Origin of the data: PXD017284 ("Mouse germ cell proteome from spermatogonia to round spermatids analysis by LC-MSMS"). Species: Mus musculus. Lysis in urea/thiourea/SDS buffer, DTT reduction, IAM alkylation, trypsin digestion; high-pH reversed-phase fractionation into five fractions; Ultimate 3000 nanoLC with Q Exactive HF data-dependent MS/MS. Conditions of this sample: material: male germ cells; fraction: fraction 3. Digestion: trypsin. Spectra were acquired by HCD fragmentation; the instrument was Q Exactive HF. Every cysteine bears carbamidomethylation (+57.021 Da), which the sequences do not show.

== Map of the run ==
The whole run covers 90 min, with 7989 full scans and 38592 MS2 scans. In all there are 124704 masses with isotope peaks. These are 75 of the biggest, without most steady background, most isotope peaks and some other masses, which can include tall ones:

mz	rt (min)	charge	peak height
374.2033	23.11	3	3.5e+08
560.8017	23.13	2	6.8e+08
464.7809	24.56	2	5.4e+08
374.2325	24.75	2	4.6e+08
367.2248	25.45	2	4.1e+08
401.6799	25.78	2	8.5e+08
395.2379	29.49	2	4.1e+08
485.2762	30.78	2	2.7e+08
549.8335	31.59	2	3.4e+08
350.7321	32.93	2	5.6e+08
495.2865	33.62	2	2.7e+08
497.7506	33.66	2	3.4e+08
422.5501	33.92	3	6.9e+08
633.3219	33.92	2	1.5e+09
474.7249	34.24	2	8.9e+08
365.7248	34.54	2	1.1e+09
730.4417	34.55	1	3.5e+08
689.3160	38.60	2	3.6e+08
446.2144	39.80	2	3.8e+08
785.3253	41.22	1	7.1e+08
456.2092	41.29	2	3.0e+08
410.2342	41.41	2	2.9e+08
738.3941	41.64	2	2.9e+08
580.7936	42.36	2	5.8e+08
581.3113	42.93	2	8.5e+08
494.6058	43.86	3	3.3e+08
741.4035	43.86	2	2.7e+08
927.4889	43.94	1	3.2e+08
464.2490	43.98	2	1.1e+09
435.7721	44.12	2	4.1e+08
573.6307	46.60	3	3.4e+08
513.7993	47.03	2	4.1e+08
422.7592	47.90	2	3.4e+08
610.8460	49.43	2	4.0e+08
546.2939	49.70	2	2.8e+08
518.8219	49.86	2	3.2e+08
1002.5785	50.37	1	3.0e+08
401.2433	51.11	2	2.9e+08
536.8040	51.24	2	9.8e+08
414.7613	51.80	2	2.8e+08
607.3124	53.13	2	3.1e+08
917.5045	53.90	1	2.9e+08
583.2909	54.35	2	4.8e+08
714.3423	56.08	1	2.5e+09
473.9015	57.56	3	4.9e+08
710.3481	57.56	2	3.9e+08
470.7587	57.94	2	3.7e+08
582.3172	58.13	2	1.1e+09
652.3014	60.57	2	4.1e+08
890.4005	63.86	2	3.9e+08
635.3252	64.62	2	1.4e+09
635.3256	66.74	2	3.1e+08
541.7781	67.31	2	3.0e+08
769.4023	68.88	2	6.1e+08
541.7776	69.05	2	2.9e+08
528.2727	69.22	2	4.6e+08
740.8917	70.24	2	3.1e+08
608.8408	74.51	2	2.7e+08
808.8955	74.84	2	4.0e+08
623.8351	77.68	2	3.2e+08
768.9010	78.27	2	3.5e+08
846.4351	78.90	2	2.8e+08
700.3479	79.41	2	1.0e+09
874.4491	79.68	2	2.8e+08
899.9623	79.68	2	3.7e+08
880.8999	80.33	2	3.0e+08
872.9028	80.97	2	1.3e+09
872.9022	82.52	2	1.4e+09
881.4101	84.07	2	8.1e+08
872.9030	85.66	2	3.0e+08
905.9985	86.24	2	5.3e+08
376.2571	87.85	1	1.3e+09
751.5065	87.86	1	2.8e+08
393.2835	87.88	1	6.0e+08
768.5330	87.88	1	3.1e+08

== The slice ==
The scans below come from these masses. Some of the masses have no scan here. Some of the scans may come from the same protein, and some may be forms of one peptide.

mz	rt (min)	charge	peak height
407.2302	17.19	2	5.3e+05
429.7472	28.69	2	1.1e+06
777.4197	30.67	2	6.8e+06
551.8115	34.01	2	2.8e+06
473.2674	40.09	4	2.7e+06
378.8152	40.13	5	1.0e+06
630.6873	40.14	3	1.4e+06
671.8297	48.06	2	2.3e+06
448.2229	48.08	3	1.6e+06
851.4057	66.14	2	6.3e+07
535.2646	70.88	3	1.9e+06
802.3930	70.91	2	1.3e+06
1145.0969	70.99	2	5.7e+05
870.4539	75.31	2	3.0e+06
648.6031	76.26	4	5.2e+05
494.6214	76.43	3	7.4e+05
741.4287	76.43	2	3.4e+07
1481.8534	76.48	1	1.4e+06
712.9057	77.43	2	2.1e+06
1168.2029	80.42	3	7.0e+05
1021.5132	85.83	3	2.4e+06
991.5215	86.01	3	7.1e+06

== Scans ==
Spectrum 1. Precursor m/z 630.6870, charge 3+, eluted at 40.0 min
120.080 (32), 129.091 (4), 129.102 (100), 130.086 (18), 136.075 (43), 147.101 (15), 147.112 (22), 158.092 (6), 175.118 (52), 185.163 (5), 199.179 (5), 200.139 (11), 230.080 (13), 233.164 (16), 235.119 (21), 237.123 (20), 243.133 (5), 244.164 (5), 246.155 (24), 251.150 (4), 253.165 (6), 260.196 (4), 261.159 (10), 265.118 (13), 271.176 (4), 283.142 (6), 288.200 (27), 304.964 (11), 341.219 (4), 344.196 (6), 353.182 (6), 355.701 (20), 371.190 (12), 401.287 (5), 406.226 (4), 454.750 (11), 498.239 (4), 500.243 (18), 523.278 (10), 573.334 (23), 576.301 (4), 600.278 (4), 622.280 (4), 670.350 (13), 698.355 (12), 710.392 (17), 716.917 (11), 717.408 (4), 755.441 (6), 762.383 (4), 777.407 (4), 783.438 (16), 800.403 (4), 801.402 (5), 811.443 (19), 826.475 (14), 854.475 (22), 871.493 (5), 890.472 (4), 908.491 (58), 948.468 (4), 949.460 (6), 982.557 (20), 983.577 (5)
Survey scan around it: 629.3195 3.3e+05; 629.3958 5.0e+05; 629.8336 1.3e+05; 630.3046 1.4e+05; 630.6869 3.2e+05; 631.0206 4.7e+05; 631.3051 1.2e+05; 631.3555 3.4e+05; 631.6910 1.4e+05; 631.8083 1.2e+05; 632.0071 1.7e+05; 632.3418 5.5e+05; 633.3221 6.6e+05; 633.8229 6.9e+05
Candidates, best first:
- LRDN(deam)GLLAKPTHGDIIR (90%)
Marked peaks:
  908.491 y8
  175.118 y1
  288.200 y2
  573.334 y5
  854.475 b8
  355.701 y6++
  982.557 b9
  811.443 y7
  500.243 b4
  710.392 y6
  783.438 b7
  826.475 a8
  670.350 b6
  454.750 y8++
  755.441 a7
  253.165 b2-NH3
  158.092 y1-NH3
  401.287 y3
  271.176 y2-NH3
  406.226 y7++
  890.472 y8-H2O

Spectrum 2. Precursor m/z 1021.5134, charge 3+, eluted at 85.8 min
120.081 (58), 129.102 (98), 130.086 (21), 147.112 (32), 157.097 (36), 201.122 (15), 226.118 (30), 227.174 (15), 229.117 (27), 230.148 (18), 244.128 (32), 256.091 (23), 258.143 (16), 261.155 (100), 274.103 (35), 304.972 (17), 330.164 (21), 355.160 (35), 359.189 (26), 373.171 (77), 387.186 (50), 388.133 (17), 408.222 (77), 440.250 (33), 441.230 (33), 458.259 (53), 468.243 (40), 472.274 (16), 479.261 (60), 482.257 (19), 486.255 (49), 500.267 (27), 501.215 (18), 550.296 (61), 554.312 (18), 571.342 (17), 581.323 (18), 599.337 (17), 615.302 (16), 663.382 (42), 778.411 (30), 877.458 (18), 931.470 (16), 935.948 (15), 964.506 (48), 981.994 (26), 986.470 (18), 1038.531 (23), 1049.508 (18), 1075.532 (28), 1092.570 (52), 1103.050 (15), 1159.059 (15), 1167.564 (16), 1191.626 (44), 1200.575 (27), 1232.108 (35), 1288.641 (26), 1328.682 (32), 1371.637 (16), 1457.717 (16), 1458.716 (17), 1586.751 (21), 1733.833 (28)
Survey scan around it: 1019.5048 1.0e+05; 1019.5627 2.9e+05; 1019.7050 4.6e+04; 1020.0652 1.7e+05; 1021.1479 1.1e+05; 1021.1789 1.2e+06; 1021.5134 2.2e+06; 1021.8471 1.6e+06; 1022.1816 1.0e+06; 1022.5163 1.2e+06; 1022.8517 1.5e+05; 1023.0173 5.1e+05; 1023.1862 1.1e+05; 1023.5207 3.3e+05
Candidates, best first:
- VGTDLLEEEITKFEEHVQSVDIAAFNK isolated at M+1 (90%)
Marked peaks:
  261.155 y2
  129.102 a2
  408.222 y3
  373.171 b4
  550.296 y5
  479.261 y4
  120.081 F immonium
  458.259 a5
  1092.570 y10
  387.186 int(GTDL)
  486.255 b5
  964.506 y9
  1191.626 y11
  663.382 y6
  468.243 b5-H2O
  157.097 b2
  274.103 int(GTD)
  355.160 b4-H2O
  1232.108 y21++
  1328.682 b12
  244.128 y2-NH3
  147.112 y1
  778.411 y7
  1733.833 b15
  1075.532 y10-NH3
  1200.575 b11
  229.117 int(DL)
  1288.641 y22++
  981.994 y17++
  256.091 int(GTD-H2O)
  1038.531 y18++
  130.086 y1-NH3
  1586.751 y14
  330.164 int(TDL)
  877.458 y8
  1049.508 b18++
  986.470 b9
  581.323 b6-H2O
  501.215 int(LEEE)
  230.148 a3
  388.133 int(EEE)
  571.342 a6
  599.337 b6
  1458.716 b13-NH3
  1167.564 y20++
  1457.717 y13
  472.274 int(EITK)
  931.470 y16++
  258.143 b3
  227.174 int(LL)
  1103.050 y19++
  935.948 b16++
  201.122 int(DL-CO)
  1159.059 y20-NH3++

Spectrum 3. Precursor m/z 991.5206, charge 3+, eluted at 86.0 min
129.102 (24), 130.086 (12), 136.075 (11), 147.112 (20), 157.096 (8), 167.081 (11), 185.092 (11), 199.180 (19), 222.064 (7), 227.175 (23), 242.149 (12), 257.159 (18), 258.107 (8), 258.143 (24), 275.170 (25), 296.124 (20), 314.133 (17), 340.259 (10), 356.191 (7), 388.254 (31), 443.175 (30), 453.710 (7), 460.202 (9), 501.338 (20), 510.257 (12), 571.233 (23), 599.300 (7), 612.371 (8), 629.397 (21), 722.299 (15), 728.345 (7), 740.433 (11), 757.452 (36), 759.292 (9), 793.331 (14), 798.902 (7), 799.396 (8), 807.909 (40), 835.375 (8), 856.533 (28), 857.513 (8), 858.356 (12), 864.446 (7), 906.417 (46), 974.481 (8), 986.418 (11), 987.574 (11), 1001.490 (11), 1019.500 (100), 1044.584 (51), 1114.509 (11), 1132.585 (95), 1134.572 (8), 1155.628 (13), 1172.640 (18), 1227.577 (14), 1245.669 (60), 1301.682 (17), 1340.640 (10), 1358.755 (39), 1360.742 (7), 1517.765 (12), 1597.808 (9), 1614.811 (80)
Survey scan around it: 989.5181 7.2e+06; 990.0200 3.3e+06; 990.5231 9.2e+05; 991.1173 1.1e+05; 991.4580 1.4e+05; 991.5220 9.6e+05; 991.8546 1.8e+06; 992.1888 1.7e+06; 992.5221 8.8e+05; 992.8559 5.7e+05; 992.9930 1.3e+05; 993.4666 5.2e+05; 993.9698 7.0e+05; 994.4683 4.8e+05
Candidates, best first:
- YKEDGEALLILLPSEEQGMVQQLLQK (99%)
Marked peaks:
  1019.500 b9
  1132.585 b10
  1614.811 y14
  1245.669 b11
  1044.584 y9
  906.417 b8
  807.909 y14++
  1358.755 b12
  757.452 y6
  388.254 y3
  443.175 int(PSEE)
  275.170 y2
  129.102 y1-H2O
  258.143 y2-NH3
  227.175 int(LL)
  571.233 int(PSEEQ)
  629.397 y5
  296.124 int(PSE-H2O)
  147.112 y1
  501.338 y4
  199.180 int(LL-CO)
  257.159 y2-H2O
  1172.640 y10
  314.133 int(PSE)
  1301.682 y11
  722.299 b6
  793.331 b7
  1155.628 y10-NH3
  130.086 y1-NH3
  242.149 int(QL)
  1517.765 y13
  510.257 b9++
  167.081 int(PS-H2O)
  185.092 int(PS)
  1001.490 b9-H2O
  740.433 y6-NH3
  136.075 Y immonium
  340.259 int(LLI)
  157.096 int(PS-CO)
  612.371 y5-NH3
  799.396 y14-NH3++
  258.107 int(EQ)
  798.902 y14-H2O++
  864.446 y15++
  453.710 b8++
  356.191 int(VQQ)

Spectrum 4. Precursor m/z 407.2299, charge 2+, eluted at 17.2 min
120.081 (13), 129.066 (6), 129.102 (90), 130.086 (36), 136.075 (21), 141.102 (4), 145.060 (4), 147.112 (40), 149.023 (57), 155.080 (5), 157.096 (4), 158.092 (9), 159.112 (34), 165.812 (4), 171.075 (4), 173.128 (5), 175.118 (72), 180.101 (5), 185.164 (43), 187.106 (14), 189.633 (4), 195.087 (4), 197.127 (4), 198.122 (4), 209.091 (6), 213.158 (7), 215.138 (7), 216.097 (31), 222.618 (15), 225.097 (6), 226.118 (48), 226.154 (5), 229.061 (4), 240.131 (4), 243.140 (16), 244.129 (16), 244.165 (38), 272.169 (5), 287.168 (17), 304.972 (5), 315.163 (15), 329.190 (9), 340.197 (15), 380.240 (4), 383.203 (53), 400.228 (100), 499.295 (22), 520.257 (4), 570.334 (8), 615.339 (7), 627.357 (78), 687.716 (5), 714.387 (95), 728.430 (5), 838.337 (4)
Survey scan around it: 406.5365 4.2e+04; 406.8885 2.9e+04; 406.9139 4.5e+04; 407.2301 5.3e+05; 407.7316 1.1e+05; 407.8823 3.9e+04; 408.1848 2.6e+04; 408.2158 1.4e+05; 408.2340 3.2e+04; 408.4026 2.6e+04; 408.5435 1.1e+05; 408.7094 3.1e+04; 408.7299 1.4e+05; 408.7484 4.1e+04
Candidates, best first:
- VSGAVPGAR (99%)
Marked peaks:
  400.228 y4
  714.387 y8
  627.357 y7
  175.118 y1
  383.203 y4-NH3
  226.118 b3-H2O
  159.112 a2
  216.097 int(SGA)
  499.295 y5
  287.168 a4
  244.129 b3
  315.163 b4
  187.106 b2
  158.092 y1-NH3
  570.334 y6
  129.066 int(GA)
  155.080 int(PG)
  197.127 int(VP)
  145.060 int(SG)

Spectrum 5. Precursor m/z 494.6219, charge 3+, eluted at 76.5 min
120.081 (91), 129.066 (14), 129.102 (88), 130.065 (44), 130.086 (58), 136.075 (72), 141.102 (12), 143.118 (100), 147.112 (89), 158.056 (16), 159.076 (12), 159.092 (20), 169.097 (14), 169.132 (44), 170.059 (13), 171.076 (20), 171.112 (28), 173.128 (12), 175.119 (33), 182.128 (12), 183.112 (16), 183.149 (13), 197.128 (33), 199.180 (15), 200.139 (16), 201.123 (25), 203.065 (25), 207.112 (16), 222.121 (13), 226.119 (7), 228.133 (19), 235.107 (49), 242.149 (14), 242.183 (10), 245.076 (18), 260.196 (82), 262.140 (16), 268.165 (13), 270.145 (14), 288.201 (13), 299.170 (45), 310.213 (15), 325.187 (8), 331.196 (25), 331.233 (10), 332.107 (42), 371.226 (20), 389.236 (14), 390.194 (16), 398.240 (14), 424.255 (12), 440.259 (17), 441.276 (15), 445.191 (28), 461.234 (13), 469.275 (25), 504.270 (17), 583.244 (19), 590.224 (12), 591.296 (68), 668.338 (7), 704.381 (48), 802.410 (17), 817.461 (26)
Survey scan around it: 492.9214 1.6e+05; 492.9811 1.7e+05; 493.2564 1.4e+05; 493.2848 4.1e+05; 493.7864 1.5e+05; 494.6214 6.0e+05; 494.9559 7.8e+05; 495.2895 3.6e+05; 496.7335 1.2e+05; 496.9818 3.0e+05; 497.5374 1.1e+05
Candidates, best first:
- GLQVAPVLLSDELK (99%)
Marked peaks:
  143.118 a2
  147.112 y1
  129.102 y1-H2O
  260.196 y2
  591.296 y5
  130.086 y1-NH3
  704.381 y6
  299.170 b3
  332.107 int(SDE)
  445.191 int(LSDE)
  171.112 b2
  817.461 y7
  469.275 b5
  371.226 y3-H2O
  310.213 int(PVL)
  398.240 b4
  389.236 y3
  268.165 int(VAP)
  242.183 y2-H2O

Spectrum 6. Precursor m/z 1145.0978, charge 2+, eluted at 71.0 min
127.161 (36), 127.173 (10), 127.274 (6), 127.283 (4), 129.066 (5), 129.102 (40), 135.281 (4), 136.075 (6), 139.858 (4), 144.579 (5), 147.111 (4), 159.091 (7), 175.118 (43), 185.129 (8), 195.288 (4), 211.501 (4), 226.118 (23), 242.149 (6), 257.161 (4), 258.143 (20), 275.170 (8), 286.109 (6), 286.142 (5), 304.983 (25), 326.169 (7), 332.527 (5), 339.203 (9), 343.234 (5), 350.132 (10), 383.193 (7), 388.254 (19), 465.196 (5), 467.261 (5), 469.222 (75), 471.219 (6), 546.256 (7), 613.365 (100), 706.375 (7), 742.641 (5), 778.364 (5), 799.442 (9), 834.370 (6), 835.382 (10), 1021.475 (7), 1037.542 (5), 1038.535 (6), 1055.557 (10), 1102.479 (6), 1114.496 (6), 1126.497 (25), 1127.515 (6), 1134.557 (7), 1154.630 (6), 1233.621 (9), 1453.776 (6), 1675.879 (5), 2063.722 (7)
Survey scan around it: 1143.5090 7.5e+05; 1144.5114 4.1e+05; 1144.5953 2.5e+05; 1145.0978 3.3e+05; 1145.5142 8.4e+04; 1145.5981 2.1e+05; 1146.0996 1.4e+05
Candidates, best first:
- KITFTDEGELVQQWPQIQK isolated at M+1 (99%)
Marked peaks:
  613.365 y5
  129.102 y1-H2O
  258.143 y2-NH3
  388.254 y3
  1055.557 y8
  799.442 y6
  1233.621 b11
  339.203 int(PQI)
  275.170 y2
  1021.475 b9
  706.375 b6
  159.091 W immonium
  1134.557 b10
  1453.776 y12
  1154.630 y9
  1038.535 y8-NH3
  467.261 int(PQIQ)
  343.234 b3
  465.196 int(TFTD)
  257.161 y2-H2O
  147.111 y1

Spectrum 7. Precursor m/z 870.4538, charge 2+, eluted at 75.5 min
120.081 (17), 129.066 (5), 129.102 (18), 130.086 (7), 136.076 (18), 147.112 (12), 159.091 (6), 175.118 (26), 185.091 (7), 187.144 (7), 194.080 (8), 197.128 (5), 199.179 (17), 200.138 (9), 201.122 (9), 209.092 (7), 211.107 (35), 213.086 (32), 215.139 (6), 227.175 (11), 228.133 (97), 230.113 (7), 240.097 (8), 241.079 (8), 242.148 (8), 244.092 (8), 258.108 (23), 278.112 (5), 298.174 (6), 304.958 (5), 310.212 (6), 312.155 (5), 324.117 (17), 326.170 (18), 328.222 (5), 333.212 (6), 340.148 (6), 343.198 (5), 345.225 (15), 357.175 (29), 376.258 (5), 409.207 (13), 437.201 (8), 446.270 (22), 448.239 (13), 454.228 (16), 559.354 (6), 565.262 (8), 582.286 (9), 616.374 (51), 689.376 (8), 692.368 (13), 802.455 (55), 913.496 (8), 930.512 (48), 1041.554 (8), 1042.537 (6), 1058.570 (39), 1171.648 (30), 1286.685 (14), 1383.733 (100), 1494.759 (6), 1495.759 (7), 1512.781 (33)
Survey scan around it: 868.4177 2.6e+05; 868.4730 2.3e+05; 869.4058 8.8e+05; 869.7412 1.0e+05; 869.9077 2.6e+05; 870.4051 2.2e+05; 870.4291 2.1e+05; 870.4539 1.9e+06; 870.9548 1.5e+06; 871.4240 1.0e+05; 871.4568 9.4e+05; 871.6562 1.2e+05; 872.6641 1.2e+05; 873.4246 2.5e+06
Candidates, best first:
- VQEPDLQQWGLTGIR (99%)
Marked peaks:
  1383.733 y12
  228.133 b2
  802.455 y7
  616.374 y6
  930.512 y8
  1058.570 y9
  211.107 b2-NH3
  1512.781 y13
  213.086 int(PD)
  1171.648 y10
  357.175 b3
  175.118 y1
  258.108 int(QE)
  446.270 y4
  326.170 int(PDL)
  454.228 b4
  345.225 y3
  1286.685 y11
  692.368 y12++
  582.286 int(PDLQQ)
  200.138 a2
  242.148 int(LQ)
  437.201 b4-NH3
  240.097 int(QE-H2O)
  1495.759 y13-NH3
  230.113 int(QE-CO)
  187.144 int(LT-CO)
  185.091 int(PD-CO)
  215.139 int(LT)
  559.354 y5
  1494.759 y13-H2O
  159.091 W immonium
  340.148 b3-NH3
  197.128 int(LT-H2O)

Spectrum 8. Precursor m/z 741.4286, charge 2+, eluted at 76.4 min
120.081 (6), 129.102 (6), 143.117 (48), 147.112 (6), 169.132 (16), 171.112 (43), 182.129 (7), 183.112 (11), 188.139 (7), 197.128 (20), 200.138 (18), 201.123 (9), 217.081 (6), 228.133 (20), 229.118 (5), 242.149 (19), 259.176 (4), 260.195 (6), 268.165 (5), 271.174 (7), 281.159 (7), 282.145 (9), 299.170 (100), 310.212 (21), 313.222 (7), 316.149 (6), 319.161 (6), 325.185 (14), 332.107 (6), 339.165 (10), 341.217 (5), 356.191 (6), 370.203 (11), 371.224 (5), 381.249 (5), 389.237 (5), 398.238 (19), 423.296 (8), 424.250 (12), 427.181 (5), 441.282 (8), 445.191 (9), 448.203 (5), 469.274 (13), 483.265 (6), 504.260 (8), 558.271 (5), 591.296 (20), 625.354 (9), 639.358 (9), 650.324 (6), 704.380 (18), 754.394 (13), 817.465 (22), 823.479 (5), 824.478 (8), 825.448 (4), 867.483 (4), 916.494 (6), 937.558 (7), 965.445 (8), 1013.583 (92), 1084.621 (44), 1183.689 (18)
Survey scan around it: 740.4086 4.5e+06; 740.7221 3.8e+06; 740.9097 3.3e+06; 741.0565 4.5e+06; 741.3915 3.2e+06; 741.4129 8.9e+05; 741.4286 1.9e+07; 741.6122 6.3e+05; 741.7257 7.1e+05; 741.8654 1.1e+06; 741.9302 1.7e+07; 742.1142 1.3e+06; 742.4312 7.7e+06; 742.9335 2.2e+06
The same neutral mass as scan 5, in a different charge state and at about the same time. Shared peaks include that scan's b4, b5, y1, y2, y3, y5, y6 and y7.
Candidates, best first:
- GLQVAPVLLSDELK (99%)
Marked peaks:
  299.170 b3
  1013.583 y9
  143.117 a2
  1084.621 y10
  171.112 b2
  817.465 y7
  310.212 int(PVL)
  228.133 int(QV)
  197.128 int(PV)
  591.296 y5
  398.238 b4
  242.149 int(LQ)
  704.380 y6
  200.138 int(QV-CO)
  1183.689 y11
  169.132 int(PV-CO)
  469.274 b5
  183.112 int(LS-H2O)
  445.191 int(LSDE)
  282.145 b3-NH3
  201.123 int(LS)
  625.354 int(PVLLSD)
  441.282 a5
  423.296 int(PVLL)
  504.260 y4
  281.159 b3-H2O
  271.174 a3
  129.102 y1-H2O
  260.195 y2
  316.149 int(LSD)
  332.107 int(SDE)
  147.112 y1
  381.249 int(APVL)
  389.237 y3
  268.165 int(VAP)
  341.217 int(LQV)
  371.224 y3-H2O

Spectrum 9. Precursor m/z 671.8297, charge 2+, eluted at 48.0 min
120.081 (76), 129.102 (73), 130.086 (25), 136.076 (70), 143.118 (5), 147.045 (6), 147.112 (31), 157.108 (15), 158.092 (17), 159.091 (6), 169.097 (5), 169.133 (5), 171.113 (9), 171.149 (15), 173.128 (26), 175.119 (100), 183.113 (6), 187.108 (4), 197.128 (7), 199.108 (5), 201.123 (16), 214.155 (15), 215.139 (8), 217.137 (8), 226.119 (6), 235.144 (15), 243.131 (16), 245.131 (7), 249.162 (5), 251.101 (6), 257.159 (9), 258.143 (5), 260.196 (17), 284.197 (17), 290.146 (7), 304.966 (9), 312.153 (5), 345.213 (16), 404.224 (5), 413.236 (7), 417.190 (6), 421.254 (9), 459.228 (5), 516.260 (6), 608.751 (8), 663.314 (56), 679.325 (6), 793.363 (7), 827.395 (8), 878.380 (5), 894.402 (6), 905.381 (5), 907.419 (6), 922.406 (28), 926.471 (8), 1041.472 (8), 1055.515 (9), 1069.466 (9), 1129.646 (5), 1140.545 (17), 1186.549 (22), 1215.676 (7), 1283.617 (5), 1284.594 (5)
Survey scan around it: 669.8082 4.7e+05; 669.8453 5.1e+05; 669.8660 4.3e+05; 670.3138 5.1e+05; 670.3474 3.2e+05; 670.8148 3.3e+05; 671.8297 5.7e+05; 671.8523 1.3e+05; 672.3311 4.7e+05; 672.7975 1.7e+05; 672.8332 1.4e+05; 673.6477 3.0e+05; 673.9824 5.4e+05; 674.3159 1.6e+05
Candidates, best first:
- RMEVYNEFVR (99%)
Marked peaks:
  175.119 y1
  120.081 F immonium
  136.076 Y immonium
  663.314 prec-NH3++
  922.406 b7
  1186.549 y9
  158.092 y1-NH3
  157.108 y1-H2O
  421.254 y3
  1069.466 b8
  257.159 y2-NH3
  1055.515 y8
  827.395 y6
  1041.472 a8
  926.471 y7
  793.363 b6
  679.325 b5
  516.260 b4
  417.190 b3
  905.381 b7-NH3
  404.224 y3-NH3

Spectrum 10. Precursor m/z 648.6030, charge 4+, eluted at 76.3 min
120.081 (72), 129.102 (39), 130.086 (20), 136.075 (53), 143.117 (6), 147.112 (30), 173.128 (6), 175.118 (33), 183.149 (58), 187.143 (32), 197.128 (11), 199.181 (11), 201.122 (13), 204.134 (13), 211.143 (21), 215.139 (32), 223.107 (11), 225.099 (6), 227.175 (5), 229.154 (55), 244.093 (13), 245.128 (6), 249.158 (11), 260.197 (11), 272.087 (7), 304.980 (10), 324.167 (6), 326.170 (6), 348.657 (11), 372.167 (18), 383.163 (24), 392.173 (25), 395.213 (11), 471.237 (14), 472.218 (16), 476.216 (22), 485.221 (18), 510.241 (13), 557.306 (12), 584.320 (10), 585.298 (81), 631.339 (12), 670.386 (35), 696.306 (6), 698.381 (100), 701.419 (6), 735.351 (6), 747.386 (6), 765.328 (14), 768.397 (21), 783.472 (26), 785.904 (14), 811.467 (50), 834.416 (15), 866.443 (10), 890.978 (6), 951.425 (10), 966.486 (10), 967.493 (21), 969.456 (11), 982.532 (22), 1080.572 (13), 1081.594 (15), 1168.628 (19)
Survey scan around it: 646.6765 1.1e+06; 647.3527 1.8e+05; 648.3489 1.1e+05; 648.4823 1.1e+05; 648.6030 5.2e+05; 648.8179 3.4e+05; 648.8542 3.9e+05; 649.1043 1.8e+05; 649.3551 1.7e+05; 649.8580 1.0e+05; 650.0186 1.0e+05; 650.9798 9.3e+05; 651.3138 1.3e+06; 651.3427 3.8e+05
Candidates, best first:
- RDEALILPIN(deam)SSLSVTLHQDQLK (95%)
Marked peaks:
  698.381 b6
  585.298 b5
  811.467 b7
  129.102 y1-H2O
  670.386 a6
  147.112 y1
  783.472 a7
  383.163 b3-H2O
  982.532 y8
  768.397 y6
  130.086 y1-NH3
  1168.628 y10
  472.218 b4
  1081.594 y9
  785.904 y14++
  631.339 y5
  557.306 a5
  260.197 y2
  890.978 y16++
  326.170 int(PIN(deam))
  747.386 b14-NH3++

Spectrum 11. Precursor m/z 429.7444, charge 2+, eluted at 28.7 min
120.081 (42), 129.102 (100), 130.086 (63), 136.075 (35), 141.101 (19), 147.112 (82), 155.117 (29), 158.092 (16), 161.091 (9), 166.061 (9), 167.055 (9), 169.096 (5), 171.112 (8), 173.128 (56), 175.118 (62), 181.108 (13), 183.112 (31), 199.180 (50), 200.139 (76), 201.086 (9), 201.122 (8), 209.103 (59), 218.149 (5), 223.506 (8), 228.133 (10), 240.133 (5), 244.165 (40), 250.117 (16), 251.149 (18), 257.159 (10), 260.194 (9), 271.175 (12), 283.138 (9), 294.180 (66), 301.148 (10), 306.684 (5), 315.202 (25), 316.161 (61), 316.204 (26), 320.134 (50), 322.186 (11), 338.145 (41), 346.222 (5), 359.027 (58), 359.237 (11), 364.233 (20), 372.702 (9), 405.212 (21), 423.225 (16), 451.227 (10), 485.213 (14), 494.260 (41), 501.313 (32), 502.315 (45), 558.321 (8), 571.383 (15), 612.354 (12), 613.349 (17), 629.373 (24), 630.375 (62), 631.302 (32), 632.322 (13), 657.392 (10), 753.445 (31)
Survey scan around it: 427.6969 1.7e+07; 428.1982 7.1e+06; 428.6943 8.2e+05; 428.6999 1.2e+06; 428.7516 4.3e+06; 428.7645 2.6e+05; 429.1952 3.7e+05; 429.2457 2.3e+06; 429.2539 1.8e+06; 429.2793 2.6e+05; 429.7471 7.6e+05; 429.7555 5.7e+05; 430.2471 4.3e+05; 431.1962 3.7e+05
Candidates, best first:
- LLHAEFK isolated at M+1 (90%)
Marked peaks:
  129.102 y1-H2O
  147.112 y1
  294.180 y2
  130.086 y1-NH3
  316.161 y5++
  320.134 int(HAE-H2O)
  199.180 a2
  120.081 F immonium
  494.260 y4
  338.145 int(HAE)
  405.212 y3-H2O
  364.233 b3
  423.225 y3
  485.213 int(HAEF)
  322.186 int(LHA)
  451.227 int(LHAE)
  372.702 y6++
  346.222 b3-H2O

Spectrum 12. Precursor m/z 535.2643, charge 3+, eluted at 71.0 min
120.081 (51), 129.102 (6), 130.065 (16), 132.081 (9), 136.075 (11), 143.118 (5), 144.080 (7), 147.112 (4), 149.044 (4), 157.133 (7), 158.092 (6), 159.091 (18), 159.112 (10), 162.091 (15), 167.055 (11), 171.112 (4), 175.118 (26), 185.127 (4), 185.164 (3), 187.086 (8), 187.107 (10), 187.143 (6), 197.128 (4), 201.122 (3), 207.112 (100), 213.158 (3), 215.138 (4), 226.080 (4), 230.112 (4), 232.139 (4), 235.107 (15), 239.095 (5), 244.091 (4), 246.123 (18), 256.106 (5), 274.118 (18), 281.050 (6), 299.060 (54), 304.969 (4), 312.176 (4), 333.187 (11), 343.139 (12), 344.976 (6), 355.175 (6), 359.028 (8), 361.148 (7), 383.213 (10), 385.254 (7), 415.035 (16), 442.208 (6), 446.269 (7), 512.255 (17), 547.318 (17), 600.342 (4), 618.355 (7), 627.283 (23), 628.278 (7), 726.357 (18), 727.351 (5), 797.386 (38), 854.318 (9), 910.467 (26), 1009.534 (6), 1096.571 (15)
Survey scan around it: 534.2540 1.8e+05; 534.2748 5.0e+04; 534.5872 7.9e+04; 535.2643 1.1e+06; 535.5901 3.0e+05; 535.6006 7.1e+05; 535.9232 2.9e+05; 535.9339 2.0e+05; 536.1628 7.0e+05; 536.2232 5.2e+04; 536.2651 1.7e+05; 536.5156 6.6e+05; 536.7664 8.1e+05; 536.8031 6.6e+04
Candidates, best first:
- SFSWSVLAVDEAHR (99%)
Marked peaks:
  207.112 a2
  120.081 F immonium
  797.386 y7
  910.467 y8
  175.118 y1
  627.283 y5
  159.091 W immonium
  726.357 y6
  246.123 int(SW-CO)
  274.118 int(SW)
  512.255 y4
  235.107 b2
  1096.571 y10
  343.139 int(SWS-H2O)
  159.112 int(SV-CO)
  383.213 y3
  187.107 int(SV)
  157.133 int(LA-CO)
  361.148 int(SWS)
  1009.534 y9
  158.092 y1-NH3
  143.118 int(AV-CO)
  256.106 int(SW-H2O)
  185.127 int(LA)
  312.176 y2
  171.112 int(AV)
  213.158 int(VL)
  185.164 int(VL-CO)

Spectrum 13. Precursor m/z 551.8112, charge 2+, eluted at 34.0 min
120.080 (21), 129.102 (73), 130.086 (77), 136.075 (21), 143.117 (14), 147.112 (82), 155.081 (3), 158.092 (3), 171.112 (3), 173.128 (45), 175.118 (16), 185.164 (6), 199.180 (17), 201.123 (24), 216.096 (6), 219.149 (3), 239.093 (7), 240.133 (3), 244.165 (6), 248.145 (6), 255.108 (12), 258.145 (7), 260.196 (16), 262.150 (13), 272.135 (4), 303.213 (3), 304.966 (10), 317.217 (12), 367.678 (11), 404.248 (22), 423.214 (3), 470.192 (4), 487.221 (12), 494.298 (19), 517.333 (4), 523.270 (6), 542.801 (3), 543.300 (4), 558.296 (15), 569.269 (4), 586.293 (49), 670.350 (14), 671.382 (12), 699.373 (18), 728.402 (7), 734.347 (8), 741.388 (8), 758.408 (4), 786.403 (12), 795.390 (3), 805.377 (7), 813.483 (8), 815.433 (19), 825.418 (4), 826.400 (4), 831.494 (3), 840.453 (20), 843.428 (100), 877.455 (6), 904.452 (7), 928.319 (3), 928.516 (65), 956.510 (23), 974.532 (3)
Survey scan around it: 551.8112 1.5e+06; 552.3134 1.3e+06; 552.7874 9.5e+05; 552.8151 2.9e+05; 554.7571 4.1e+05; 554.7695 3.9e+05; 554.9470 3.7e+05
Candidates, best first:
- DRTNVLSGIK (99%)
Marked peaks:
  843.428 b8
  147.112 y1
  130.086 y1-NH3
  129.102 y1-H2O
  928.516 a9
  586.293 b5
  173.128 int(LS-CO)
  201.123 int(LS)
  956.510 b9
  404.248 y4
  815.433 a8
  494.298 y9++
  699.373 b6
  260.196 y2
  558.296 a5
  143.117 int(GI-CO)
  317.217 y3
  487.221 b4
  671.382 a6
  255.108 b2-NH3
  786.403 b7
  813.483 y8-H2O
  258.145 int(LSG)
  216.096 int(TN)
  543.300 prec-NH3++
  517.333 y5
  272.135 b2
  825.418 b8-H2O
  569.269 b5-NH3
  758.408 a7
  826.400 b8-NH3
  470.192 b4-NH3
  171.112 int(GI)
  831.494 y8
  240.133 int(LSG-H2O)
  542.801 prec-H2O++

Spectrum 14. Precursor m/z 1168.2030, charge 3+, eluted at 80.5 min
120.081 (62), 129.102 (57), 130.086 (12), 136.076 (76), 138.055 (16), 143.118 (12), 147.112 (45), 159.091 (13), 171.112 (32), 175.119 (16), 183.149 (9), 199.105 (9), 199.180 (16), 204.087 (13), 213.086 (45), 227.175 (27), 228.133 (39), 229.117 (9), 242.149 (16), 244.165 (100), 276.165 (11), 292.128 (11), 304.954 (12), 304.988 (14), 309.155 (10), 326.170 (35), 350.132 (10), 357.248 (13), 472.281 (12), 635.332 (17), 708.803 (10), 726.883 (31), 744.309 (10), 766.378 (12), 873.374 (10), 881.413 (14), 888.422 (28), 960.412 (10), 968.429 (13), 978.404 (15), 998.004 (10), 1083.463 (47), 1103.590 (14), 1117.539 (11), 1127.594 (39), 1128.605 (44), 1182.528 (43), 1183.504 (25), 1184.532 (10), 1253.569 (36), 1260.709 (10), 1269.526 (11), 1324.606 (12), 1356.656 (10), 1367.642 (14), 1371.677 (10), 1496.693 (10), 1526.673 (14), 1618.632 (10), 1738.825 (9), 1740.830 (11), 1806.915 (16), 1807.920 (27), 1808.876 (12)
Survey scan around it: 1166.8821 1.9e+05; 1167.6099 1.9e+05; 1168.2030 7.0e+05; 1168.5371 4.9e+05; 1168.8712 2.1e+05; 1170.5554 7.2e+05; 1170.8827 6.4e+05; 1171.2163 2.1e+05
Candidates, best first:
- LLP(ox)PNSSSSSFSYQFSDLDSAAVDSDMYDLPK isolated at M+3 (45%)
- LLPP(ox)NSSSSSFSYQFSDLDSAAVDSDMYDLPK isolated at M+3 (45%)
Marked peaks, taking the likeliest candidate:
  244.165 y2
  136.076 Y immonium
  120.081 F immonium
  129.102 y1-H2O
  1083.463 y9
  147.112 y1
  1182.528 y10
  1253.569 y11
  326.170 int(DLP)
  171.112 int(AV)
  227.175 b2
  635.332 y5
  242.149 int(AAV)
  199.180 a2
  881.413 y7
  1526.673 y14
  357.248 y3
  968.429 y8
  1324.606 y12
  766.378 y6
  130.086 y1-NH3
  143.118 int(AV-CO)
  292.128 int(YQ)
  350.132 int(FSD)
  229.117 int(DL)

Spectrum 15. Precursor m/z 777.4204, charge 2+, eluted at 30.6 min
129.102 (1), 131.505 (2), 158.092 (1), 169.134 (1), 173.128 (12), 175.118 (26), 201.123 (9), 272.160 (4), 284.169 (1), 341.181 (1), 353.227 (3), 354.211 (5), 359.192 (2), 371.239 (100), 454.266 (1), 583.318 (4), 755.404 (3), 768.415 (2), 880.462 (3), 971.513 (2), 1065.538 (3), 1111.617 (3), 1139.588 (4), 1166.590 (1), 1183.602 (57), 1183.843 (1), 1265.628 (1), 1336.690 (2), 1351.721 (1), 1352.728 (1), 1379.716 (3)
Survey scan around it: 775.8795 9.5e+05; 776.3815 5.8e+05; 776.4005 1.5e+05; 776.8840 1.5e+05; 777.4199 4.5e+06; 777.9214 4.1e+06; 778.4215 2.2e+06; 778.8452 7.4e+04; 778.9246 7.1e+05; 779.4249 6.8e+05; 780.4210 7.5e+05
Candidates, best first:
- TVASLGQGTRPDPVR (90%)
Marked peaks:
  371.239 y3
  1183.602 b12
  175.118 y1
  173.128 a2
  201.123 b2
  354.211 y3-NH3
  272.160 b3
  583.318 y5
  353.227 y3-H2O
  1065.538 y10-NH3
  1379.716 b14
  880.462 y8-NH3
  359.192 b4
  768.415 prec-H2O++
  1336.690 y13-NH3
  158.092 y1-NH3
  1352.728 a14 iso1
  341.181 b4-H2O
  454.266 b5-H2O
  1351.721 a14

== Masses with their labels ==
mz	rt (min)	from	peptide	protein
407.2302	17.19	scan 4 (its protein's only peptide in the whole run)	VSGAVPGAR	Klhdc3 (rests on one peptide)
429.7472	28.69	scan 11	LLHAEFK isolated at M+1	Scaper
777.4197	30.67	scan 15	TVASLGQGTRPDPVR	Ddx10
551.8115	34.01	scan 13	DRTNVLSGIK	Chd1l
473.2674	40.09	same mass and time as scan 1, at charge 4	LRDN(deam)GLLAKPTHGDIIR	Oat
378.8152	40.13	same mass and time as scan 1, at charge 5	LRDN(deam)GLLAKPTHGDIIR	Oat
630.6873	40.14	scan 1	LRDN(deam)GLLAKPTHGDIIR	Oat
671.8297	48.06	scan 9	RMEVYNEFVR	Ddx10
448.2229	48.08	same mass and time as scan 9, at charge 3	RMEVYNEFVR	Ddx10
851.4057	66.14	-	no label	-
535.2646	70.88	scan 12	SFSWSVLAVDEAHR	Chd1l
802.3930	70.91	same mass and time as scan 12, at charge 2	SFSWSVLAVDEAHR	Chd1l
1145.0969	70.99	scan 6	KITFTDEGELVQQWPQIQK isolated at M+1	Ddx10
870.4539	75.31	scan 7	VQEPDLQQWGLTGIR	Chd1l
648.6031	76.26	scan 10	RDEALILPIN(deam)SSLSVTLHQDQLK	Mvd
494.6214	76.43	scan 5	GLQVAPVLLSDELK	Mvd
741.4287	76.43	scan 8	GLQVAPVLLSDELK	Mvd
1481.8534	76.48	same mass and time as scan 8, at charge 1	GLQVAPVLLSDELK	Mvd
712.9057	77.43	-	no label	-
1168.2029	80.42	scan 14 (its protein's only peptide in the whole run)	LLP(ox)PNSSSSSFSYQFSDLDSAAVDSDMYDLPK isolated at M+3 (site uncertain)	Emd (rests on one peptide)
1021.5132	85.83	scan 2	VGTDLLEEEITKFEEHVQSVDIAAFNK isolated at M+1	-
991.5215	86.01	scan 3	YKEDGEALLILLPSEEQGMVQQLLQK	Ddx10

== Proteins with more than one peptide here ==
- Scans 3, 6, 9 and 15: 4 peptides of Probable ATP-dependent RNA helicase DDX10 (Ddx10, Q80Y44). These scans cover residues 4-18, 354-363, 409-434 and 690-708 of its 875 residues.
- Scans 5, 8 and 10: 2 peptides of Diphosphomevalonate decarboxylase (Mvd, Q99JF5). These scans cover residues 28-50 and 343-356 of its 401 residues.
- Scans 7, 12 and 13: 3 peptides of Chromodomain-helicase-DNA-binding protein 1-like (Chd1l, Q9CXF7). These scans cover residues 25-39, 159-172 and 812-821 of its 900 residues.